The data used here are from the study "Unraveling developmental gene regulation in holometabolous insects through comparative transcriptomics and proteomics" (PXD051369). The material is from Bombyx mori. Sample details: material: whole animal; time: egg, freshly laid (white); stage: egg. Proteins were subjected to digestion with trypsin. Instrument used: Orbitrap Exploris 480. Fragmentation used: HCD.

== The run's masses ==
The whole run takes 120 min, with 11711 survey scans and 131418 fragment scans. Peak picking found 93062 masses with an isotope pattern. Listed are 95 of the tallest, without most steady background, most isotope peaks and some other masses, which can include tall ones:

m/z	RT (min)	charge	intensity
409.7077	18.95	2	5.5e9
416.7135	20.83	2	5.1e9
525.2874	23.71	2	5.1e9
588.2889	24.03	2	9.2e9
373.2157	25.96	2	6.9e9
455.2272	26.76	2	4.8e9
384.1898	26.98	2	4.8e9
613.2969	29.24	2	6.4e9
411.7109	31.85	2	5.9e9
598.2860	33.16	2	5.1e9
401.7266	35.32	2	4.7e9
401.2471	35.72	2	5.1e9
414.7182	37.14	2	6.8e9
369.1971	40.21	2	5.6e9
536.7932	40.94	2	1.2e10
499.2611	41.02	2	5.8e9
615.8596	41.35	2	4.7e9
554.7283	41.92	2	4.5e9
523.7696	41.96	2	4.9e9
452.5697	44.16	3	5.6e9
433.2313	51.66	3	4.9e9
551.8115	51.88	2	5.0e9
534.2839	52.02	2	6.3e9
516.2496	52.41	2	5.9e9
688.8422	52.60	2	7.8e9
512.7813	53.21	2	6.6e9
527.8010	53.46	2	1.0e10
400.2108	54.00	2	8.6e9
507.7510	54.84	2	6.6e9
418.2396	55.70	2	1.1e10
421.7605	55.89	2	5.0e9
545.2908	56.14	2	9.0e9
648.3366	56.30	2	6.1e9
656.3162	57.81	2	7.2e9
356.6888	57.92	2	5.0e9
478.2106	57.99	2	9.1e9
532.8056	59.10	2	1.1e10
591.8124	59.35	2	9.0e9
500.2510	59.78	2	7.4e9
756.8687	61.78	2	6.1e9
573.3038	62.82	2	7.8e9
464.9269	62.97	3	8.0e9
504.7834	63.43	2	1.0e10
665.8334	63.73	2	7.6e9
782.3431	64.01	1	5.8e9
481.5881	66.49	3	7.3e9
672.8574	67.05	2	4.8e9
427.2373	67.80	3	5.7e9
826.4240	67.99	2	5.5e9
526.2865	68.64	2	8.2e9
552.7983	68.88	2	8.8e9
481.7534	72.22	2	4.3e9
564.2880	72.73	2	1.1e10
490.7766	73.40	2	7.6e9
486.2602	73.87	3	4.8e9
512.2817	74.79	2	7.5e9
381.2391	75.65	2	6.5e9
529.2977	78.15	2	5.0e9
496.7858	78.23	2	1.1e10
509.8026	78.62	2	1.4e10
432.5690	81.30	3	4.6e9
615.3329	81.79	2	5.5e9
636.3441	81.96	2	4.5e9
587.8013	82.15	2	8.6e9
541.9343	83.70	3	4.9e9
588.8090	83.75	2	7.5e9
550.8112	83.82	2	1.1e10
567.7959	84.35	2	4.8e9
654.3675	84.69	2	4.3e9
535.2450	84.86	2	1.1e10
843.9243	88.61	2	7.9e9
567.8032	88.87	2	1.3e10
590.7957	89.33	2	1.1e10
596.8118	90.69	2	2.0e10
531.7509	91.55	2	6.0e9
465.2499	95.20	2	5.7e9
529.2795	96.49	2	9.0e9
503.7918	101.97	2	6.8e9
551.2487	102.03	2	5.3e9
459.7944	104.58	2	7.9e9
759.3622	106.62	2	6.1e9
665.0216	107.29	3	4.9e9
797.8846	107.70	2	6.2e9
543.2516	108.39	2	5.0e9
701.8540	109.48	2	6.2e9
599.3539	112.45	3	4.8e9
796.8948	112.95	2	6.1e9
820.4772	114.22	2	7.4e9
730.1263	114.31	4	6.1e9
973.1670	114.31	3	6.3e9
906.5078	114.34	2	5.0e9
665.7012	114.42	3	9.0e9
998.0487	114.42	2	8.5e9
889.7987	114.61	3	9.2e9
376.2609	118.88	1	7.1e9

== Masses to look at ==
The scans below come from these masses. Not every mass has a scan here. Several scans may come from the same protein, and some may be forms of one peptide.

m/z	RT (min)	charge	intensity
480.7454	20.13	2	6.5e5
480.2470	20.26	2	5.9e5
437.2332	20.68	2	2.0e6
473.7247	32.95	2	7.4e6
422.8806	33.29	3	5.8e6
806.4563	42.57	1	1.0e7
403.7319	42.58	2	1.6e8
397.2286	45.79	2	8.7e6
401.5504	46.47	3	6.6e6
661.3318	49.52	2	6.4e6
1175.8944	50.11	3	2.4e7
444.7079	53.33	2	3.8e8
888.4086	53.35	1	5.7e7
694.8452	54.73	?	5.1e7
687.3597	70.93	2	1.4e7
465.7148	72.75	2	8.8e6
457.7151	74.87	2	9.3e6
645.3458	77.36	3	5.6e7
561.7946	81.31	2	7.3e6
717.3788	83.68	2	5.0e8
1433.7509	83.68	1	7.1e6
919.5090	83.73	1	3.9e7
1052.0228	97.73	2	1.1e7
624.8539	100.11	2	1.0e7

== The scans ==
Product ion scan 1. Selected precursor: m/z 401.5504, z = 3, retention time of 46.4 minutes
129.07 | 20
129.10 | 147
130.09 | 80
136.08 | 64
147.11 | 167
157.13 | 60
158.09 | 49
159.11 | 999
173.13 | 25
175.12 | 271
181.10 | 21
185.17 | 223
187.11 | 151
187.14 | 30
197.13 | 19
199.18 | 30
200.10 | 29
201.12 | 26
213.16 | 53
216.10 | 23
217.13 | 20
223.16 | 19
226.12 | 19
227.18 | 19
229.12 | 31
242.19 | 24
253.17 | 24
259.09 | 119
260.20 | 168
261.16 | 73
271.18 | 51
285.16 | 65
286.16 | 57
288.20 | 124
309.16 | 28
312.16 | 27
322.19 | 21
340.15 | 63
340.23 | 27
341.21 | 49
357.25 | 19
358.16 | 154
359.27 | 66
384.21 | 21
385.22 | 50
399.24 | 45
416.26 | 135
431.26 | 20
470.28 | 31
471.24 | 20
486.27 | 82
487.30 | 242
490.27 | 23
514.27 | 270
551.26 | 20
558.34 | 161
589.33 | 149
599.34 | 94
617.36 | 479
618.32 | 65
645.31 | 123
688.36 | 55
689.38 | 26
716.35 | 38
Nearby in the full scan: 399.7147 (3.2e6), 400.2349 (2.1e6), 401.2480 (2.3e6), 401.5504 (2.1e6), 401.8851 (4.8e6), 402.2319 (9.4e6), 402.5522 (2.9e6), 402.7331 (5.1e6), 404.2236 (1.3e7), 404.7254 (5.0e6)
Sequence: LRDEMAAQLR [99%]
Fragment ions:
* 175.12 = y1
* 514.27 = b4
* 487.30 = y4
* 558.34 = y5
* 416.26 = y3
* 288.20 = y2
* 645.31 = b5
* 486.27 = a4
* 271.18 = y2-NH3
* 385.22 = b3
* 158.09 = y1-NH3
* 399.24 = y3-NH3
* 716.35 = b6
* 470.28 = y4-NH3
* 689.38 = y6
* 253.17 = b2-NH3

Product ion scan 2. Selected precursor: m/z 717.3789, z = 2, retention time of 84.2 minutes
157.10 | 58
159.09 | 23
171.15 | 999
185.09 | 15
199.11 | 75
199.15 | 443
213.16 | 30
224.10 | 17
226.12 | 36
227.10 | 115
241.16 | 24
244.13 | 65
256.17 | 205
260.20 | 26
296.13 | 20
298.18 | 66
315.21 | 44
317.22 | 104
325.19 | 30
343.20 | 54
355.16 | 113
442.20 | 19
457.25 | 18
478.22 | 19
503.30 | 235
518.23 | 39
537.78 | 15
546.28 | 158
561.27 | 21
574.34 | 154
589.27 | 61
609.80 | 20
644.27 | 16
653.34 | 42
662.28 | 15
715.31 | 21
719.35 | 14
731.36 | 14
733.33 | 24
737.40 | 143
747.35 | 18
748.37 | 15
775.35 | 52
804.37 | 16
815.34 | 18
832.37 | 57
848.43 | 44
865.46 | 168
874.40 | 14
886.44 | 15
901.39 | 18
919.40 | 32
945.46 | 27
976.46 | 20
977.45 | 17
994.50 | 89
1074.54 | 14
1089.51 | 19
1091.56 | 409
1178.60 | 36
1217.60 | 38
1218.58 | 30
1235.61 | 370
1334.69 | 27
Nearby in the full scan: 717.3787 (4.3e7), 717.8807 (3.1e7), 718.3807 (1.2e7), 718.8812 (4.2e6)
Sequence: VVGSPEQYAWGIK [99%]
Fragment ions:
* 171.15 = a2
* 199.15 = b2
* 1091.56 = y9
* 1235.61 = y11
* 503.30 = y4
* 256.17 = b3
* 865.46 = y7
* 546.28 = y9++
* 574.34 = y5
* 737.40 = y6
* 227.10 = int(PE)
* 355.16 = int(PEQ)
* 317.22 = y3
* 994.50 = y8
* 199.11 = int(PE-CO)
* 244.13 = int(VGS)
* 589.27 = int(PEQYA)
* 157.10 = int(VG)
* 343.20 = b4
* 848.43 = y7-NH3
* 315.21 = a4
* 518.23 = int(PEQY)
* 1217.60 = y11-H2O
* 226.12 = int(VGS-H2O)
* 1178.60 = y10
* 1218.58 = y11-NH3
* 325.19 = b4-H2O
* 1334.69 = y12
* 260.20 = y2
* 159.09 = W immonium
* 442.20 = int(SPEQ)
* 478.22 = int(YAWG)
* 185.09 = int(SP)
* 1074.54 = y9-NH3

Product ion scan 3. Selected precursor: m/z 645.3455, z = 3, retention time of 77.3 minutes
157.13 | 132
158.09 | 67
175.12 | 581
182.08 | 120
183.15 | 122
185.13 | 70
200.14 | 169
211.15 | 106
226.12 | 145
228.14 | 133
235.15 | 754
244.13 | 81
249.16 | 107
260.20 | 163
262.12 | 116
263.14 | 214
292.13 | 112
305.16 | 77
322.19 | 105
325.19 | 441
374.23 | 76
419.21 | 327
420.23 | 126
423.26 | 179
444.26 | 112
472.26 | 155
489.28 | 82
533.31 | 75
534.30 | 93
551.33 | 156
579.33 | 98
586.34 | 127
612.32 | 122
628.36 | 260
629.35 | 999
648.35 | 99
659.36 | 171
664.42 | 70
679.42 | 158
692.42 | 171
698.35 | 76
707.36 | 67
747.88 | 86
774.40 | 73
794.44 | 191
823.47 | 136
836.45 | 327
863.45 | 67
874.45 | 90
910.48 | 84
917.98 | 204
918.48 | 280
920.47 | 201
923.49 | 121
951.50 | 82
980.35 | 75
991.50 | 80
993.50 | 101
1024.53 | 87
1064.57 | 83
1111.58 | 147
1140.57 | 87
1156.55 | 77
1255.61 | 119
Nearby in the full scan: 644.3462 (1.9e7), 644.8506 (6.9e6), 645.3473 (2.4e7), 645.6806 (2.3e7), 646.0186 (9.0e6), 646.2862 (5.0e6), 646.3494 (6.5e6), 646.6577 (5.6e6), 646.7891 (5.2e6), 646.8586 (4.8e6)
Sequence: unknown

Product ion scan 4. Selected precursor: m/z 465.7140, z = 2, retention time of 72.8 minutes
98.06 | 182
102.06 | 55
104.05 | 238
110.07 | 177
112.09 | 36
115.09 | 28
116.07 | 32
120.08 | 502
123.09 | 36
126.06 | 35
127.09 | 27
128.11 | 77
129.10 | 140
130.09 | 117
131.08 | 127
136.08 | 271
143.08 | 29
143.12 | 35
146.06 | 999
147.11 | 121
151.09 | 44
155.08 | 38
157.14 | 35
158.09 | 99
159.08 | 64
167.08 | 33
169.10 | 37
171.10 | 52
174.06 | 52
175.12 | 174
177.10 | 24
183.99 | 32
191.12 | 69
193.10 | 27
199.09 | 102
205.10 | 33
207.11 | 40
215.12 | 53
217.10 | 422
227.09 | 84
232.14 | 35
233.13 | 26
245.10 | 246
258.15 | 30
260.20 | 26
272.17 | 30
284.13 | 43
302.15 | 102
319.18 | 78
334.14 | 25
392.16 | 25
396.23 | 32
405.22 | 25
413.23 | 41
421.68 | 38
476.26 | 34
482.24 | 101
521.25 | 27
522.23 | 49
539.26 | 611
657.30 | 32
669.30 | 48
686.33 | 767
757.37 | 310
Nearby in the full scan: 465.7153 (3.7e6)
Sequence: [Acetyl]-MAFGYSGR [85%]
Fragment ions:
* 146.06 = a1
* 686.33 = y6
* 539.26 = y5
* 120.08 = F immonium
* 217.10 = a2
* 757.37 = y7
* 136.08 = Y immonium
* 245.10 = b2
* 104.05 = M immonium
* 175.12 = y1
* 302.15 = y3-NH3
* 482.24 = y4
* 158.09 = y1-NH3
* 227.09 = b2-H2O
* 319.18 = y3
* 215.12 = y2-NH3
* 174.06 = b1
* 522.23 = y5-NH3
* 669.30 = y6-NH3
* 112.09 = R-NH3 immonium
* 232.14 = y2
* 205.10 = int(FG)
* 521.25 = y5-H2O
* 392.16 = b3
* 177.10 = int(FG-CO)

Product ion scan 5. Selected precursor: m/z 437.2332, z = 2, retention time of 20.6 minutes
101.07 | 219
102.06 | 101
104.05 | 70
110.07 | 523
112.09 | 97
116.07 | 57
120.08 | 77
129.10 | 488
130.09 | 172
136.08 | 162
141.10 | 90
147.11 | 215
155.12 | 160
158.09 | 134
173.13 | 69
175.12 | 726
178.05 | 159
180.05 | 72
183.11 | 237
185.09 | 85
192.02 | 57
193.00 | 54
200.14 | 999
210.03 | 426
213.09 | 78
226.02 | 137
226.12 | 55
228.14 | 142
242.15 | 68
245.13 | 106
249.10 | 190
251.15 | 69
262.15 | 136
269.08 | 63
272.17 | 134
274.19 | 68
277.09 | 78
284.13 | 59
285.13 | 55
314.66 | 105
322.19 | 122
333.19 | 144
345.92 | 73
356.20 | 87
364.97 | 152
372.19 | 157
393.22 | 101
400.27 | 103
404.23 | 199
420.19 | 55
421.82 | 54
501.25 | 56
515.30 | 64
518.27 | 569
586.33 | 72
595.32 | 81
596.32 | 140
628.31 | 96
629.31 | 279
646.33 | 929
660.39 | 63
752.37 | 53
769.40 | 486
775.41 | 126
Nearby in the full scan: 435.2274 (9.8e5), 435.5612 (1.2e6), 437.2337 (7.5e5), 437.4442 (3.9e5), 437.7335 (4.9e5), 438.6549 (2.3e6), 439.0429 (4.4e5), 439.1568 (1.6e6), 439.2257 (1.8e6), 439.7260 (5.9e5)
Sequence: NLQNAASR [95%]
Fragment ions:
* 200.14 = a2
* 646.33 = y6
* 175.12 = y1
* 518.27 = y5
* 629.31 = y6-NH3
* 101.07 = Q immonium
* 404.23 = y4
* 333.19 = y3
* 228.14 = b2
* 262.15 = y2
* 158.09 = y1-NH3
* 245.13 = y2-NH3
* 314.66 = y6-H2O++
* 112.09 = R-NH3 immonium
* 628.31 = y6-H2O
* 356.20 = b3
* 242.15 = int(LQ)
* 501.25 = y5-NH3

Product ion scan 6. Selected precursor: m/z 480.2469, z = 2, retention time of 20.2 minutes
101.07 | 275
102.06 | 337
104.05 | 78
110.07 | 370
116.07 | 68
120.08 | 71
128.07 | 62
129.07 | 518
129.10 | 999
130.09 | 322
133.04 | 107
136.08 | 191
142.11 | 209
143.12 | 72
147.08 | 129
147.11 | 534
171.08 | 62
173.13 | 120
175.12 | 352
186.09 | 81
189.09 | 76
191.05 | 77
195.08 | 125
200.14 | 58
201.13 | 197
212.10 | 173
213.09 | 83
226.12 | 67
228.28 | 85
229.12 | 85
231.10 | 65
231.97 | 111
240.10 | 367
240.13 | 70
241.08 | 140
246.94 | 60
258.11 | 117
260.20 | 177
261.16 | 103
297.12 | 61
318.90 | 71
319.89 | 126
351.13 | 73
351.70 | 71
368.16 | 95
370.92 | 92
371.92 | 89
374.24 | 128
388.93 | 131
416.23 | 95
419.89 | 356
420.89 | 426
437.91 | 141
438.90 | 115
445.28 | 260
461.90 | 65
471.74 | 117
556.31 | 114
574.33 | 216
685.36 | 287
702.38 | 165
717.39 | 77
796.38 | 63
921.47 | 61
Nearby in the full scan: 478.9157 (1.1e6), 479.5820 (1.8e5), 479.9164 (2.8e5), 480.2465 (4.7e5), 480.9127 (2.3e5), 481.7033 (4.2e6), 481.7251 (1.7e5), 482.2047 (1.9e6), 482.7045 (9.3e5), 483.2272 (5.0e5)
Sequence: EQQEANIK [98%]
Fragment ions:
* 129.10 = y1-H2O
* 147.11 = y1
* 240.10 = b2-H2O
* 102.06 = a1
* 130.09 = y1-NH3
* 685.36 = y6-NH3
* 101.07 = Q immonium
* 445.28 = y4
* 574.33 = y5
* 260.20 = y2
* 702.38 = y6
* 241.08 = b2-NH3
* 374.24 = y3
* 258.11 = b2
* 471.74 = prec-NH3++
* 556.31 = y5-H2O
* 368.16 = b3-H2O

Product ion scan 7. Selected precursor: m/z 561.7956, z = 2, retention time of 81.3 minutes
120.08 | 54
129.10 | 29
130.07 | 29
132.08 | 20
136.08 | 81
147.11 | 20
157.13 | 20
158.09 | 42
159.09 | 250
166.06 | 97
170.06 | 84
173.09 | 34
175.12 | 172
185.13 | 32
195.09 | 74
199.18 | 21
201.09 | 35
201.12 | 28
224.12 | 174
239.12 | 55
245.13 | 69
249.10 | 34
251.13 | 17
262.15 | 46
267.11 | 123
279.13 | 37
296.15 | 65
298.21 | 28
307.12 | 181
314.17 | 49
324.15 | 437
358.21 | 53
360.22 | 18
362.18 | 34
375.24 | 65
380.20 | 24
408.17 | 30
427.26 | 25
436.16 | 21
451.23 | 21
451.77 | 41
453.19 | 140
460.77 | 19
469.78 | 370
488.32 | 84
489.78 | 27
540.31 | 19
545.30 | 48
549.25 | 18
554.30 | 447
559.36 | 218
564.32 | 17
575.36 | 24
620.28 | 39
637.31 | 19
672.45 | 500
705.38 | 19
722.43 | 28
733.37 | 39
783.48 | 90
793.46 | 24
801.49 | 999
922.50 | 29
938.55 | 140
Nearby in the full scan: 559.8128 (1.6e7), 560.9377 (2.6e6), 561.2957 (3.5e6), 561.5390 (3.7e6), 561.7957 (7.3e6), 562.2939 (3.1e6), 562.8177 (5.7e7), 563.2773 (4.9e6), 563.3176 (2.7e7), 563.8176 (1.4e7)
Sequence: AEEAFSLISR [90%]
Fragment ions:
* 175.12 = y1
* 488.32 = y4
* 245.13 = y2-NH3
* 375.24 = y3
* 120.08 = F immonium
* 358.21 = y3-NH3
* 262.15 = y2
* 158.09 = y1-NH3
* 201.09 = b2
* 173.09 = a2
* 922.50 = y8
* 722.43 = y6
* 793.46 = y7
* 575.36 = y5

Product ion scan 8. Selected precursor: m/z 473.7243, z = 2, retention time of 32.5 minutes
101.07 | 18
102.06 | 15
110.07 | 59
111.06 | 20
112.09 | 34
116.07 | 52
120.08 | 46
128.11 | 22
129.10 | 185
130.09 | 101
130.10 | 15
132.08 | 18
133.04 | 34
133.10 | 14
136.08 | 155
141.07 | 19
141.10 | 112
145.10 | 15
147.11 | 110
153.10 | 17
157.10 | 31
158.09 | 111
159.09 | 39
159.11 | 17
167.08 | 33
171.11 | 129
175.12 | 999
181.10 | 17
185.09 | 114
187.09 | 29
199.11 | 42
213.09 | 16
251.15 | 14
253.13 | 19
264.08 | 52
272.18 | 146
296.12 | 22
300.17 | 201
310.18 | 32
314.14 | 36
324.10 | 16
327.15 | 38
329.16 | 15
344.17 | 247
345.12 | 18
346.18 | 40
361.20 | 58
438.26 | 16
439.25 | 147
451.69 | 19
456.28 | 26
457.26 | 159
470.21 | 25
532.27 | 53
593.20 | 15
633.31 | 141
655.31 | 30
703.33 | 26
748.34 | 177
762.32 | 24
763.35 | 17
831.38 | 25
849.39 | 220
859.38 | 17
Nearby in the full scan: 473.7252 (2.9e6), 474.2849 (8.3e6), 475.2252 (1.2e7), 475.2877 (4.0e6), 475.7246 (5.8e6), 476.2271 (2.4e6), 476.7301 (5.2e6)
Sequence: PTDTWGNR [99%]
Fragment ions:
* 175.12 = y1
* 849.39 = y7
* 748.34 = y6
* 633.31 = y5
* 171.11 = a2
* 158.09 = y1-NH3
* 532.27 = y4
* 199.11 = b2
* 346.18 = y3
* 159.09 = W immonium
* 314.14 = b3
* 112.09 = R-NH3 immonium
* 831.38 = y7-H2O
* 296.12 = b3-H2O
* 181.10 = b2-H2O
* 329.16 = y3-NH3

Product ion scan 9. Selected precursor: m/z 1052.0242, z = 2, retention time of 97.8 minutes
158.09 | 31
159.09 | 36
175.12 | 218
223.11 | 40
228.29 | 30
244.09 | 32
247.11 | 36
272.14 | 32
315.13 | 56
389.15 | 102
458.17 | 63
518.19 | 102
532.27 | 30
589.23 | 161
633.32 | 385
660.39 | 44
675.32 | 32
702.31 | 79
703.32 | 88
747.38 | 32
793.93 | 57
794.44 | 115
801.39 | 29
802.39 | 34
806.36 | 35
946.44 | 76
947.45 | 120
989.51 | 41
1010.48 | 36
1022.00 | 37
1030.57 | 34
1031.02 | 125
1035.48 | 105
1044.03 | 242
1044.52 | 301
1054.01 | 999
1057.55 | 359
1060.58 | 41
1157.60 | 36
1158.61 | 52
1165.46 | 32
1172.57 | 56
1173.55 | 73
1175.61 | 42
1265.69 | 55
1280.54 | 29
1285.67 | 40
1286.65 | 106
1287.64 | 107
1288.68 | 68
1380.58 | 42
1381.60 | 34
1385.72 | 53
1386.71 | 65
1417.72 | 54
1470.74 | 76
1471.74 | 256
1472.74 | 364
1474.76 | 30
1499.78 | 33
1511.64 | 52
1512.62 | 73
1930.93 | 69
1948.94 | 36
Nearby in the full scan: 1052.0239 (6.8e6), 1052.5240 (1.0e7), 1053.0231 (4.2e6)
Compared with scan 8, the neutral mass is about 1156.60 Da heavier. Recurring here: that scan's y1, y4 and y5. Moved by the same mass: that scan's b3 to 1470.74 (b13 here).
Sequence: [Glu->pyro-Glu]-EYNEALVLSRPTDTWGNR [75%]
Fragment ions:
* 633.32 = y5
* 175.12 = y1
* 589.23 = b5
* 518.19 = b4
* 389.15 = b3
* 702.31 = b6
* 946.44 = y8
* 1470.74 = b13
* 1172.57 = y10-NH3
* 315.13 = int(NEA)
* 1157.60 = b10
* 247.11 = a2
* 159.09 = W immonium
* 272.14 = y2-NH3
* 158.09 = y1-NH3
* 532.27 = y4
* 801.39 = b7

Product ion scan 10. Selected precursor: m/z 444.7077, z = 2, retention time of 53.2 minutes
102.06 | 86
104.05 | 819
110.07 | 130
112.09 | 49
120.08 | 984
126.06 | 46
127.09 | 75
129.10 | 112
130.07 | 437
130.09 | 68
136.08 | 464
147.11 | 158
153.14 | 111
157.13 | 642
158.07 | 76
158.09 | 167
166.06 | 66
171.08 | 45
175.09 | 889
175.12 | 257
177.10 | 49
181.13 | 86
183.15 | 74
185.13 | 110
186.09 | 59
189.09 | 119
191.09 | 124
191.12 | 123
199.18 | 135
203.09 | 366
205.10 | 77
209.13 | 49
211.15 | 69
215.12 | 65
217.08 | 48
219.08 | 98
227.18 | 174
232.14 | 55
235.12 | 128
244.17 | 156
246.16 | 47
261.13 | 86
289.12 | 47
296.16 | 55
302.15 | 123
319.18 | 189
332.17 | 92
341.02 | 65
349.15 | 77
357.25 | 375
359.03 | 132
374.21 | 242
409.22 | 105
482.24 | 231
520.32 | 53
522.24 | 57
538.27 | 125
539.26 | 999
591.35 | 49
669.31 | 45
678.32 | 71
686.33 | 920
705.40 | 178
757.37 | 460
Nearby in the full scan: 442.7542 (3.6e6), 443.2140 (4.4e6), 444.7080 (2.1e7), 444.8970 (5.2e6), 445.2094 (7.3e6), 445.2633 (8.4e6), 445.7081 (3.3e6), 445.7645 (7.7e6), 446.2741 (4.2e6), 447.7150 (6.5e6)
Against scan 4, the neutral mass is about 42.01 Da lighter. Recurring here: scan 4's y1, y2, y3, y4, y5, y6 and y7. Shifted by that mass: that scan's b2 to 203.09.
Sequence: MAFGYSGR [99%]
Fragment ions:
* 539.26 = y5
* 120.08 = F immonium
* 686.33 = y6
* 175.09 = a2
* 104.05 = M immonium
* 136.08 = Y immonium
* 757.37 = y7
* 203.09 = b2
* 175.12 = y1
* 482.24 = y4
* 319.18 = y3
* 158.09 = y1-NH3
* 302.15 = y3-NH3
* 261.13 = y5-H2O++
* 205.10 = int(FG)
* 215.12 = y2-NH3
* 522.24 = y5-NH3
* 232.14 = y2
* 112.09 = R-NH3 immonium
* 177.10 = int(FG-CO)
Apparently also in the isolation window: AINAYPIK (2+), giving y1 147.11, b2 185.13, y3 357.25, y4 520.32, y5 591.35, y6 705.40

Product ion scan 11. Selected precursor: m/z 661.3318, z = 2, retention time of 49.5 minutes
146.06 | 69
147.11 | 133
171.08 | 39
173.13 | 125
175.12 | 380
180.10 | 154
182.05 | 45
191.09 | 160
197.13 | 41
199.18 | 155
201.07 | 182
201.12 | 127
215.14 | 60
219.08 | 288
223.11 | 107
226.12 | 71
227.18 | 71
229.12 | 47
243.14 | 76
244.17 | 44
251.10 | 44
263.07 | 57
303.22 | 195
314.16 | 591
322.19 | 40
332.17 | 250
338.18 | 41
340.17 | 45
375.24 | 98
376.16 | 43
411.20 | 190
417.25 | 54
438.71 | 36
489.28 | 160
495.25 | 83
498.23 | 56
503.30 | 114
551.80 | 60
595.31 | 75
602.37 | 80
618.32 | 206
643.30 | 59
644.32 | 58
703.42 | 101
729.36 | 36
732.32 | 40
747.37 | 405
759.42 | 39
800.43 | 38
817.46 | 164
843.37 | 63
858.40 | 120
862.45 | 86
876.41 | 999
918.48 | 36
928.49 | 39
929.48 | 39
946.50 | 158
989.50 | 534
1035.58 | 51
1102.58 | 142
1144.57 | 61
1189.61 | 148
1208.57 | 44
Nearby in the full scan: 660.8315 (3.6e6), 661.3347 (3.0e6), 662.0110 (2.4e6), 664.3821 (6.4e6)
Sequence: IDM[Oxidation]ENTVQSLR [90%]
Fragment ions:
* 175.12 = y1
* 817.46 = y7
* 946.50 = y8
* 201.12 = a2
* 503.30 = y4
* 703.42 = y6
* 375.24 = y3
* 602.37 = y5
* 1144.57 = y10-CH4SO
* 229.12 = b2
* 1208.57 = y10
* 376.16 = b3
* 929.48 = y8-NH3
* 928.49 = y8-H2O
* 800.43 = y7-NH3
Apparently also in the isolation window: MSLIEEEGEKR (2+), giving b2 219.08, y2 303.22, b3 332.17, y4 489.28, y5 618.32, y6 747.37, y7 876.41, y8 989.50, y9 1102.58

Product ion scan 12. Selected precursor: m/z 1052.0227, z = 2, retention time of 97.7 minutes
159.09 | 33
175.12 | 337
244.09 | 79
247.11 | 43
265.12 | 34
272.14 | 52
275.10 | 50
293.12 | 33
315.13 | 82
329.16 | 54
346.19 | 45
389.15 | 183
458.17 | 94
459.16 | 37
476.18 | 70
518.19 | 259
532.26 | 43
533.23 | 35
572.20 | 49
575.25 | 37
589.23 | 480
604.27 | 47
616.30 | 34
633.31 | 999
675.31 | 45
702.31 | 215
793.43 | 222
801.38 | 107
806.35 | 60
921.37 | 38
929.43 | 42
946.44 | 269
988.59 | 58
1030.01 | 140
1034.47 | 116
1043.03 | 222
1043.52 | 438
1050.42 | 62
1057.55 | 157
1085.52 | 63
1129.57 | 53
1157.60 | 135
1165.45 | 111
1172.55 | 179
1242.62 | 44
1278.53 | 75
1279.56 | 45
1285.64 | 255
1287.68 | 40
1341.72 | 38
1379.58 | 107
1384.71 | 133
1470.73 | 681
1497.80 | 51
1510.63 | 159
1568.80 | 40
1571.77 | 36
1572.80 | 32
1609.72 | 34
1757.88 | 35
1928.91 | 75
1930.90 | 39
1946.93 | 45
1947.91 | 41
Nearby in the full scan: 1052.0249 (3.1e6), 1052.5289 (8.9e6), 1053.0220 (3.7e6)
Against scan 8, this peptide measures about 1156.60 Da heavier. Shared peaks include that scan's y1, y3, y4 and y5. Moved by the same mass: that scan's b3 to 1470.73 (b13 here).
Sequence: [Glu->pyro-Glu]-EYNEALVLSRPTDTWGNR [75%]
Fragment ions:
* 633.31 = y5
* 1470.73 = b13
* 589.23 = b5
* 1043.52 = prec-NH3++
* 175.12 = y1
* 946.44 = y8
* 518.19 = b4
* 1285.64 = y11-NH3
* 793.43 = y14++
* 702.31 = b6
* 389.15 = b3
* 1172.55 = y10-NH3
* 1157.60 = b10
* 1384.71 = y12-NH3
* 801.38 = b7
* 315.13 = int(NEA)
* 244.09 = int(NE)
* 1085.52 = y9-NH3
* 329.16 = y3-NH3
* 272.14 = y2-NH3
* 1497.80 = y13-NH3
* 275.10 = b2
* 572.20 = b5-NH3
* 346.19 = y3
* 247.11 = a2
* 532.26 = y4
* 1571.77 = b14
* 1757.88 = b15
* 159.09 = W immonium

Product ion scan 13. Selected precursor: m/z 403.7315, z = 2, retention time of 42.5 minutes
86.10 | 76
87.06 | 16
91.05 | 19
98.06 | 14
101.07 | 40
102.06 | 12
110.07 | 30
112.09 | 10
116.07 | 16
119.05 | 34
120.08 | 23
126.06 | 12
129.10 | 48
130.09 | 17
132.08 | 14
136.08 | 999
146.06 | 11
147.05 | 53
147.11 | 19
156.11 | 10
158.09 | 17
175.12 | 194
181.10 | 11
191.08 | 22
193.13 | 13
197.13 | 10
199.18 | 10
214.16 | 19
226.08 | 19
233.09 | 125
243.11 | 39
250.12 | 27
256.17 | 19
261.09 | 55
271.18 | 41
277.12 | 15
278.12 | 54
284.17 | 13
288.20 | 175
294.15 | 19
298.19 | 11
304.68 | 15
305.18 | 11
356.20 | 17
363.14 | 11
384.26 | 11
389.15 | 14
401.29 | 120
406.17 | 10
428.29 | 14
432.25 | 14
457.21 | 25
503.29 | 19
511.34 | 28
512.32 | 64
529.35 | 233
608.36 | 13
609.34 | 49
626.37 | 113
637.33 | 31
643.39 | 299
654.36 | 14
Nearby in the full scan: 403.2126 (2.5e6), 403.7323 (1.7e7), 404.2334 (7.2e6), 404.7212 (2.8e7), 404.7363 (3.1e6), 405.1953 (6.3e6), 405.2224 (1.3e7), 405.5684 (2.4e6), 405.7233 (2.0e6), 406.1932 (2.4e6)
Sequence: GGYQILR [95%]
Fragment ions:
* 136.08 = Y immonium
* 529.35 = y4
* 175.12 = y1
* 288.20 = y2
* 401.29 = y3
* 86.10 = L/I immonium
* 512.32 = y4-NH3
* 278.12 = b3
* 271.18 = y2-NH3
* 101.07 = Q immonium
* 511.34 = y4-H2O
* 250.12 = a3
* 158.09 = y1-NH3
* 87.06 = a2
* 389.15 = b4-NH3
* 384.26 = y3-NH3
* 406.17 = b4
* 112.09 = R-NH3 immonium

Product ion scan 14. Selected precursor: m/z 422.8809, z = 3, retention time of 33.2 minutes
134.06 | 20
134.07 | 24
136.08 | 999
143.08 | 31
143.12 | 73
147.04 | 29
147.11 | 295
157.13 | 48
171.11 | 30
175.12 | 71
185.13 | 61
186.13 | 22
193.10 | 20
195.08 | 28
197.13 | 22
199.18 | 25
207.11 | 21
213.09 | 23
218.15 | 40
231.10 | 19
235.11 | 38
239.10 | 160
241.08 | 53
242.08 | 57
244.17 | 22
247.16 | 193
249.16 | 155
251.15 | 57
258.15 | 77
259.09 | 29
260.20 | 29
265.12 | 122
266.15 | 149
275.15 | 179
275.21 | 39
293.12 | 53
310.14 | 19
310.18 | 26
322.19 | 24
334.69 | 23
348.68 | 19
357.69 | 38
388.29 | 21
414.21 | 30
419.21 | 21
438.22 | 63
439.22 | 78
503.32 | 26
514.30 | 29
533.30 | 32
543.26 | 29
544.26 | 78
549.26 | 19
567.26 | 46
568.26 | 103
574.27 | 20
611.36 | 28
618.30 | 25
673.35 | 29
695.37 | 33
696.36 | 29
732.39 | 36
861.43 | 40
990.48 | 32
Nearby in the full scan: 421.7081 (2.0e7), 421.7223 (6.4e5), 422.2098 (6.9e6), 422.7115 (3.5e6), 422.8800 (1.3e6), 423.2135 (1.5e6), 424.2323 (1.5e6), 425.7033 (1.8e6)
Sequence: LYEENDDLKK [85%]
Fragment ions:
* 136.08 = Y immonium
* 147.11 = y1
* 249.16 = a2
* 265.12 = int(YE-CO)
* 568.26 = y9-H2O++
* 293.12 = int(YE)
* 241.08 = int(EE-H2O)
* 861.43 = y7
* 275.21 = y2
* 357.69 = y6-H2O++
* 732.39 = y6
* 990.48 = y8
* 259.09 = int(EE)
* 503.32 = y4
* 388.29 = y3
* 231.10 = int(EE-CO)

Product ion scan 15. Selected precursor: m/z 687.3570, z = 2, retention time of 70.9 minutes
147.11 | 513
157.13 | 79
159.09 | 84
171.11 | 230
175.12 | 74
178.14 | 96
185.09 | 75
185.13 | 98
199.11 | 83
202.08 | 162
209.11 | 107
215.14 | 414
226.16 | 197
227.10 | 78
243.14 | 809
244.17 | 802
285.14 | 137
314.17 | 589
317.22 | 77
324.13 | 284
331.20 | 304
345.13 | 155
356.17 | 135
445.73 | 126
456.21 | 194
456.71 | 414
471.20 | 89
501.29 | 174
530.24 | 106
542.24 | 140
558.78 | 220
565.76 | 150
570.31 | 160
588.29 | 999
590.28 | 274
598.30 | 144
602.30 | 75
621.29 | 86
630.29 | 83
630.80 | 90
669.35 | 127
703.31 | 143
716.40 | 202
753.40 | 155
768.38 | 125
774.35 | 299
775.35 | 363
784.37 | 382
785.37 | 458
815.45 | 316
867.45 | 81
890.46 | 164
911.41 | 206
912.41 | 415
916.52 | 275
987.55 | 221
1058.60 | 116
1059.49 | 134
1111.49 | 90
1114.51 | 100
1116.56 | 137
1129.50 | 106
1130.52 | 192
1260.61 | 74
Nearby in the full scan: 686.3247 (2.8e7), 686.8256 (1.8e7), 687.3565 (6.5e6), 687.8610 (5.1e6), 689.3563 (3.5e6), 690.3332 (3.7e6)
Sequence: NSNAATVAVEELR [90%]
Fragment ions:
* 916.52 = y8
* 987.55 = y9
* 716.40 = y6
* 202.08 = b2
* 1058.60 = y10
* 175.12 = y1

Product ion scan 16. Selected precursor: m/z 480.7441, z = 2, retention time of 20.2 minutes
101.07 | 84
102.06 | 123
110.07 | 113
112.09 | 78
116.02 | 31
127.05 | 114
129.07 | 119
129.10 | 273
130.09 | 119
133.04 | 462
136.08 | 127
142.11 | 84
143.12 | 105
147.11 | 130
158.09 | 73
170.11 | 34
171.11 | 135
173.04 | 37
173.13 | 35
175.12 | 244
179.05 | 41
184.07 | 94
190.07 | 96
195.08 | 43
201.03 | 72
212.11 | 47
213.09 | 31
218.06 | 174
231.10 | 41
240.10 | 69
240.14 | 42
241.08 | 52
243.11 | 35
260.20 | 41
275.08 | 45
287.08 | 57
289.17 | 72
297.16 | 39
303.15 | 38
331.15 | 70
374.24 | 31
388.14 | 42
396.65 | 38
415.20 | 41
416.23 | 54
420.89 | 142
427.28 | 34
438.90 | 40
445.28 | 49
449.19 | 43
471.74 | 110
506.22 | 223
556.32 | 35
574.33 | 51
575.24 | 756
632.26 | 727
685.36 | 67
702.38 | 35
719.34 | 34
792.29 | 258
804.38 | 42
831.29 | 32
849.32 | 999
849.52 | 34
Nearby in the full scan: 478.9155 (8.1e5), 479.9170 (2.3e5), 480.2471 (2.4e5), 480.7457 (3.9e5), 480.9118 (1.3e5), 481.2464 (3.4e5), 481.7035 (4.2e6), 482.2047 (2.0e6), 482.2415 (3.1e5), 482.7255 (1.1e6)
Sequence: EQQEANIK picked at isotope +1 [90%]
Fragment ions:
* 129.10 = y1-H2O
* 147.11 = y1
* 102.06 = a1
* 130.09 = y1-NH3
* 101.07 = Q immonium
* 240.10 = b2-H2O
* 685.36 = y6-NH3
* 241.08 = b2-NH3
* 574.33 = y5
* 445.28 = y4
* 260.20 = y2
* 702.38 = y6
* 374.24 = y3

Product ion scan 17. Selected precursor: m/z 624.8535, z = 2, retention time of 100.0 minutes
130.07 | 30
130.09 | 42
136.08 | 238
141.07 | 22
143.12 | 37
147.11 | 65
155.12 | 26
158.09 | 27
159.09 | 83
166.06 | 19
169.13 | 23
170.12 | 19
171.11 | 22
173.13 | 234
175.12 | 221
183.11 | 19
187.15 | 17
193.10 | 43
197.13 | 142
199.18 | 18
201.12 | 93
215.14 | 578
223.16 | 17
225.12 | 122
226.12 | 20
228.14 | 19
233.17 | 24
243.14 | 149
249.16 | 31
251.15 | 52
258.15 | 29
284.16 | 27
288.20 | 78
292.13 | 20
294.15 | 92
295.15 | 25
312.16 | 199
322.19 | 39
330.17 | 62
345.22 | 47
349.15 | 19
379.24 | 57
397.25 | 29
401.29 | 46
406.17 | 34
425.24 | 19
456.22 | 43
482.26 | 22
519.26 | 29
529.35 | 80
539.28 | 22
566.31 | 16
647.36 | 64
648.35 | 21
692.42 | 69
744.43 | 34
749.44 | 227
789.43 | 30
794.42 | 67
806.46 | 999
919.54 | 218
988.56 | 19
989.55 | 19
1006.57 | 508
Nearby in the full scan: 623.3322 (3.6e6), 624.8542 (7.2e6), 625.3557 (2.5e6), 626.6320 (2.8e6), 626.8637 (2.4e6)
Against scan 13, this peptide measures about 442.24 Da heavier. The peaks in common include that scan's y1, y2, y3 and y4.
Sequence: ELSLGGYQILR [99%]
Fragment ions:
* 806.46 = y7
* 215.14 = a2
* 1006.57 = y9
* 136.08 = Y immonium
* 173.13 = int(LS-CO)
* 749.44 = y6
* 175.12 = y1
* 919.54 = y8
* 312.16 = b3-H2O
* 243.14 = b2
* 225.12 = b2-H2O
* 201.12 = int(LS)
* 529.35 = y4
* 288.20 = y2
* 692.42 = y5
* 330.17 = b3
* 401.29 = y3
* 143.12 = int(LG-CO)
* 406.17 = int(GGYQ)
* 789.43 = y7-NH3
* 258.15 = int(SLG)
* 158.09 = y1-NH3
* 171.11 = int(LG)
* 539.28 = b6-H2O
* 482.26 = b5-H2O
* 292.13 = int(YQ)
* 349.15 = int(GYQ)
* 183.11 = int(LS-H2O)
* 989.55 = y9-NH3
* 228.14 = int(LGG)
* 988.56 = y9-H2O
* 425.24 = b4-H2O

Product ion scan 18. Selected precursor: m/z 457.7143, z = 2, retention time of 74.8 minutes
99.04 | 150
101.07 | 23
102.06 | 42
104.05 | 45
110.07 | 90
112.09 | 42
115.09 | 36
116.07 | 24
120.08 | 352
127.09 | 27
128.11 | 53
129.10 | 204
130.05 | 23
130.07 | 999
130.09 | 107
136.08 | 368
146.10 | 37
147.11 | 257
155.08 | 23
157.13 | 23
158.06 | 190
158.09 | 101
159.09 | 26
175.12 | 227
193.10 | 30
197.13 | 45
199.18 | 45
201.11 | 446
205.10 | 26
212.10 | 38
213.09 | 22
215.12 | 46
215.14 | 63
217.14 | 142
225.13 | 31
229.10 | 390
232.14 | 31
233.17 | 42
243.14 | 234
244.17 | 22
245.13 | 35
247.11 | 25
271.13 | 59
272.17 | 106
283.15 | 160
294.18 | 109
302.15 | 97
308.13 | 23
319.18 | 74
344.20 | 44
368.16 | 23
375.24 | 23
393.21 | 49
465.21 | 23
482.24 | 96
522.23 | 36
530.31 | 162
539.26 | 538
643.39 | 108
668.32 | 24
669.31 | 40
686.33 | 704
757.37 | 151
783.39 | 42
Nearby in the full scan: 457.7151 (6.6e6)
Against scan 10, this peptide measures about 26.01 Da heavier. Recurring here: scan 10's y1, y2, y3, y4, y5, y6 and y7. Shifted by that mass: that scan's b2 to 229.10.
Sequence: [Delta:H(2)C(2)]-MAFGYSGR [90%]
Fragment ions:
* 130.07 = a1
* 686.33 = y6
* 539.26 = y5
* 201.11 = a2
* 229.10 = b2
* 136.08 = Y immonium
* 120.08 = F immonium
* 175.12 = y1
* 158.06 = b1
* 757.37 = y7
* 158.09 = y1-NH3
* 302.15 = y3-NH3
* 482.24 = y4
* 319.18 = y3
* 215.12 = y2-NH3
* 104.05 = M immonium
* 112.09 = R-NH3 immonium
* 669.31 = y6-NH3
* 522.23 = y5-NH3
* 232.14 = y2
* 205.10 = int(FG)
* 668.32 = y6-H2O
* 465.21 = y4-NH3
* 368.16 = int(FGY)
* 308.13 = int(GYS)

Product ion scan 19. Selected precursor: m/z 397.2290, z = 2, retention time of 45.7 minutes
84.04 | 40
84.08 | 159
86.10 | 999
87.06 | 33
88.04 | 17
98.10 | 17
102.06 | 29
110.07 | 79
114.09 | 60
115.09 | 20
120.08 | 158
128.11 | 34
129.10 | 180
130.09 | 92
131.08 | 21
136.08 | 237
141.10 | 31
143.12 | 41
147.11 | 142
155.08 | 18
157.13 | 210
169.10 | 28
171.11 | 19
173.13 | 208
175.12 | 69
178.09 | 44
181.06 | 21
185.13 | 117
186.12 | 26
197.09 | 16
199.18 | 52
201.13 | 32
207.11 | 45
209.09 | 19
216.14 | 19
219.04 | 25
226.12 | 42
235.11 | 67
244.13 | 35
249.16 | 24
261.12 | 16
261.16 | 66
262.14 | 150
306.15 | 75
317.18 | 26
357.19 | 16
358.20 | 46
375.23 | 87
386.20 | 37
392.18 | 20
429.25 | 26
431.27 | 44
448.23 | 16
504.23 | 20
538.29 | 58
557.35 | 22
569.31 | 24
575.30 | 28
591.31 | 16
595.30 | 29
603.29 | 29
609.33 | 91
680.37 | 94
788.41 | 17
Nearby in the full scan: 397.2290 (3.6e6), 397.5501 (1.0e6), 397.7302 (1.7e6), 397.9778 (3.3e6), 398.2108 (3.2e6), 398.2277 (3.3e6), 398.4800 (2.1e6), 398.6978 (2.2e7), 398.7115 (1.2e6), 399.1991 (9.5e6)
Sequence: LAAYIDK [99%]
Fragment ions:
* 86.10 = L/I immonium
* 136.08 = Y immonium
* 157.13 = a2
* 129.10 = y1-H2O
* 84.08 = K-NH3 immonium
* 262.14 = y2
* 147.11 = y1
* 185.13 = b2
* 680.37 = y6
* 130.09 = y1-NH3
* 609.33 = y5
* 375.23 = y3
* 306.15 = int(AAY)
* 235.11 = int(AY)
* 538.29 = y4
* 358.20 = y3-NH3
* 207.11 = int(AY-CO)
* 244.13 = y2-H2O
* 392.18 = int(YID)
* 88.04 = D immonium
* 591.31 = y5-H2O

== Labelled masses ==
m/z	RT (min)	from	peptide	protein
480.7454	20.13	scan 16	EQQEANIK picked at isotope +1	Lamin Dm0 (A0A8R1WPW6)
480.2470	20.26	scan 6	EQQEANIK	Lamin Dm0 (A0A8R1WPW6)
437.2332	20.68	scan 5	NLQNAASR	Lamin Dm0 (A0A8R1WPW6)
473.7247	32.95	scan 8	PTDTWGNR	30K protein 3 (H9B436)
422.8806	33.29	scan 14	LYEENDDLKK	Lamin Dm0 (A0A8R1WPW6)
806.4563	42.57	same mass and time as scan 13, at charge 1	GGYQILR	Lamin Dm0 (A0A8R1WPW6)
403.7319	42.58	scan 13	GGYQILR	Lamin Dm0 (A0A8R1WPW6)
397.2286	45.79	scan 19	LAAYIDK	Lamin Dm0 (A0A8R1WPW6)
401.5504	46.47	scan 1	LRDEMAAQLR	Lamin Dm0 (A0A8R1WPW6)
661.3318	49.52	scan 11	IDM[Oxidation]ENTVQSLR	Lamin Dm0 (A0A8R1WPW6)
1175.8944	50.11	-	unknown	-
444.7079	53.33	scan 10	MAFGYSGR	30K protein 3 (H9B436)
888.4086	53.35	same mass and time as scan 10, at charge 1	MAFGYSGR	30K protein 3 (H9B436)
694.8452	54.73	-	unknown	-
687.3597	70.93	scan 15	NSNAATVAVEELR	Lamin Dm0 (A0A8R1WPW6)
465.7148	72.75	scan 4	[Acetyl]-MAFGYSGR	30K protein 3 (H9B436)
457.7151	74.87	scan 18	[Delta:H(2)C(2)]-MAFGYSGR	30K protein 3 (H9B436)
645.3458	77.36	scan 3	unknown	-
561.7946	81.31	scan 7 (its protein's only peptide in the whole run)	AEEAFSLISR	HECT domain-containing protein (A0A8R2LWW8) (rests on one peptide)
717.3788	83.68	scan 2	VVGSPEQYAWGIK	30K protein 3 (H9B436)
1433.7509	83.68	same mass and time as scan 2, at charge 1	VVGSPEQYAWGIK	30K protein 3 (H9B436)
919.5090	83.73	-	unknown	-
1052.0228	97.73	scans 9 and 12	[Glu->pyro-Glu]-EYNEALVLSRPTDTWGNR (uncertain)	30K protein 3 (H9B436), if the peptide is right
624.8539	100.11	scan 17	ELSLGGYQILR	Lamin Dm0 (A0A8R1WPW6)

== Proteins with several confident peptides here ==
- Scans 1, 5, 6, 11, 13, 14, 15, 16, 17 and 19: 9 peptides of Lamin Dm0 (101743323, A0A8R1WPW6). These scans cover residues 71-77, 138-147, 220-230, 279-286, 302-322, 377-386 and 502-512 of its 620 residues.
- Scans 2, 4, 8, 10 and 18: 3 peptides of 30K protein 3 (H9B436). These scans cover residues 225-253 of its 255 residues. Scans 9 and 12 may belong here too.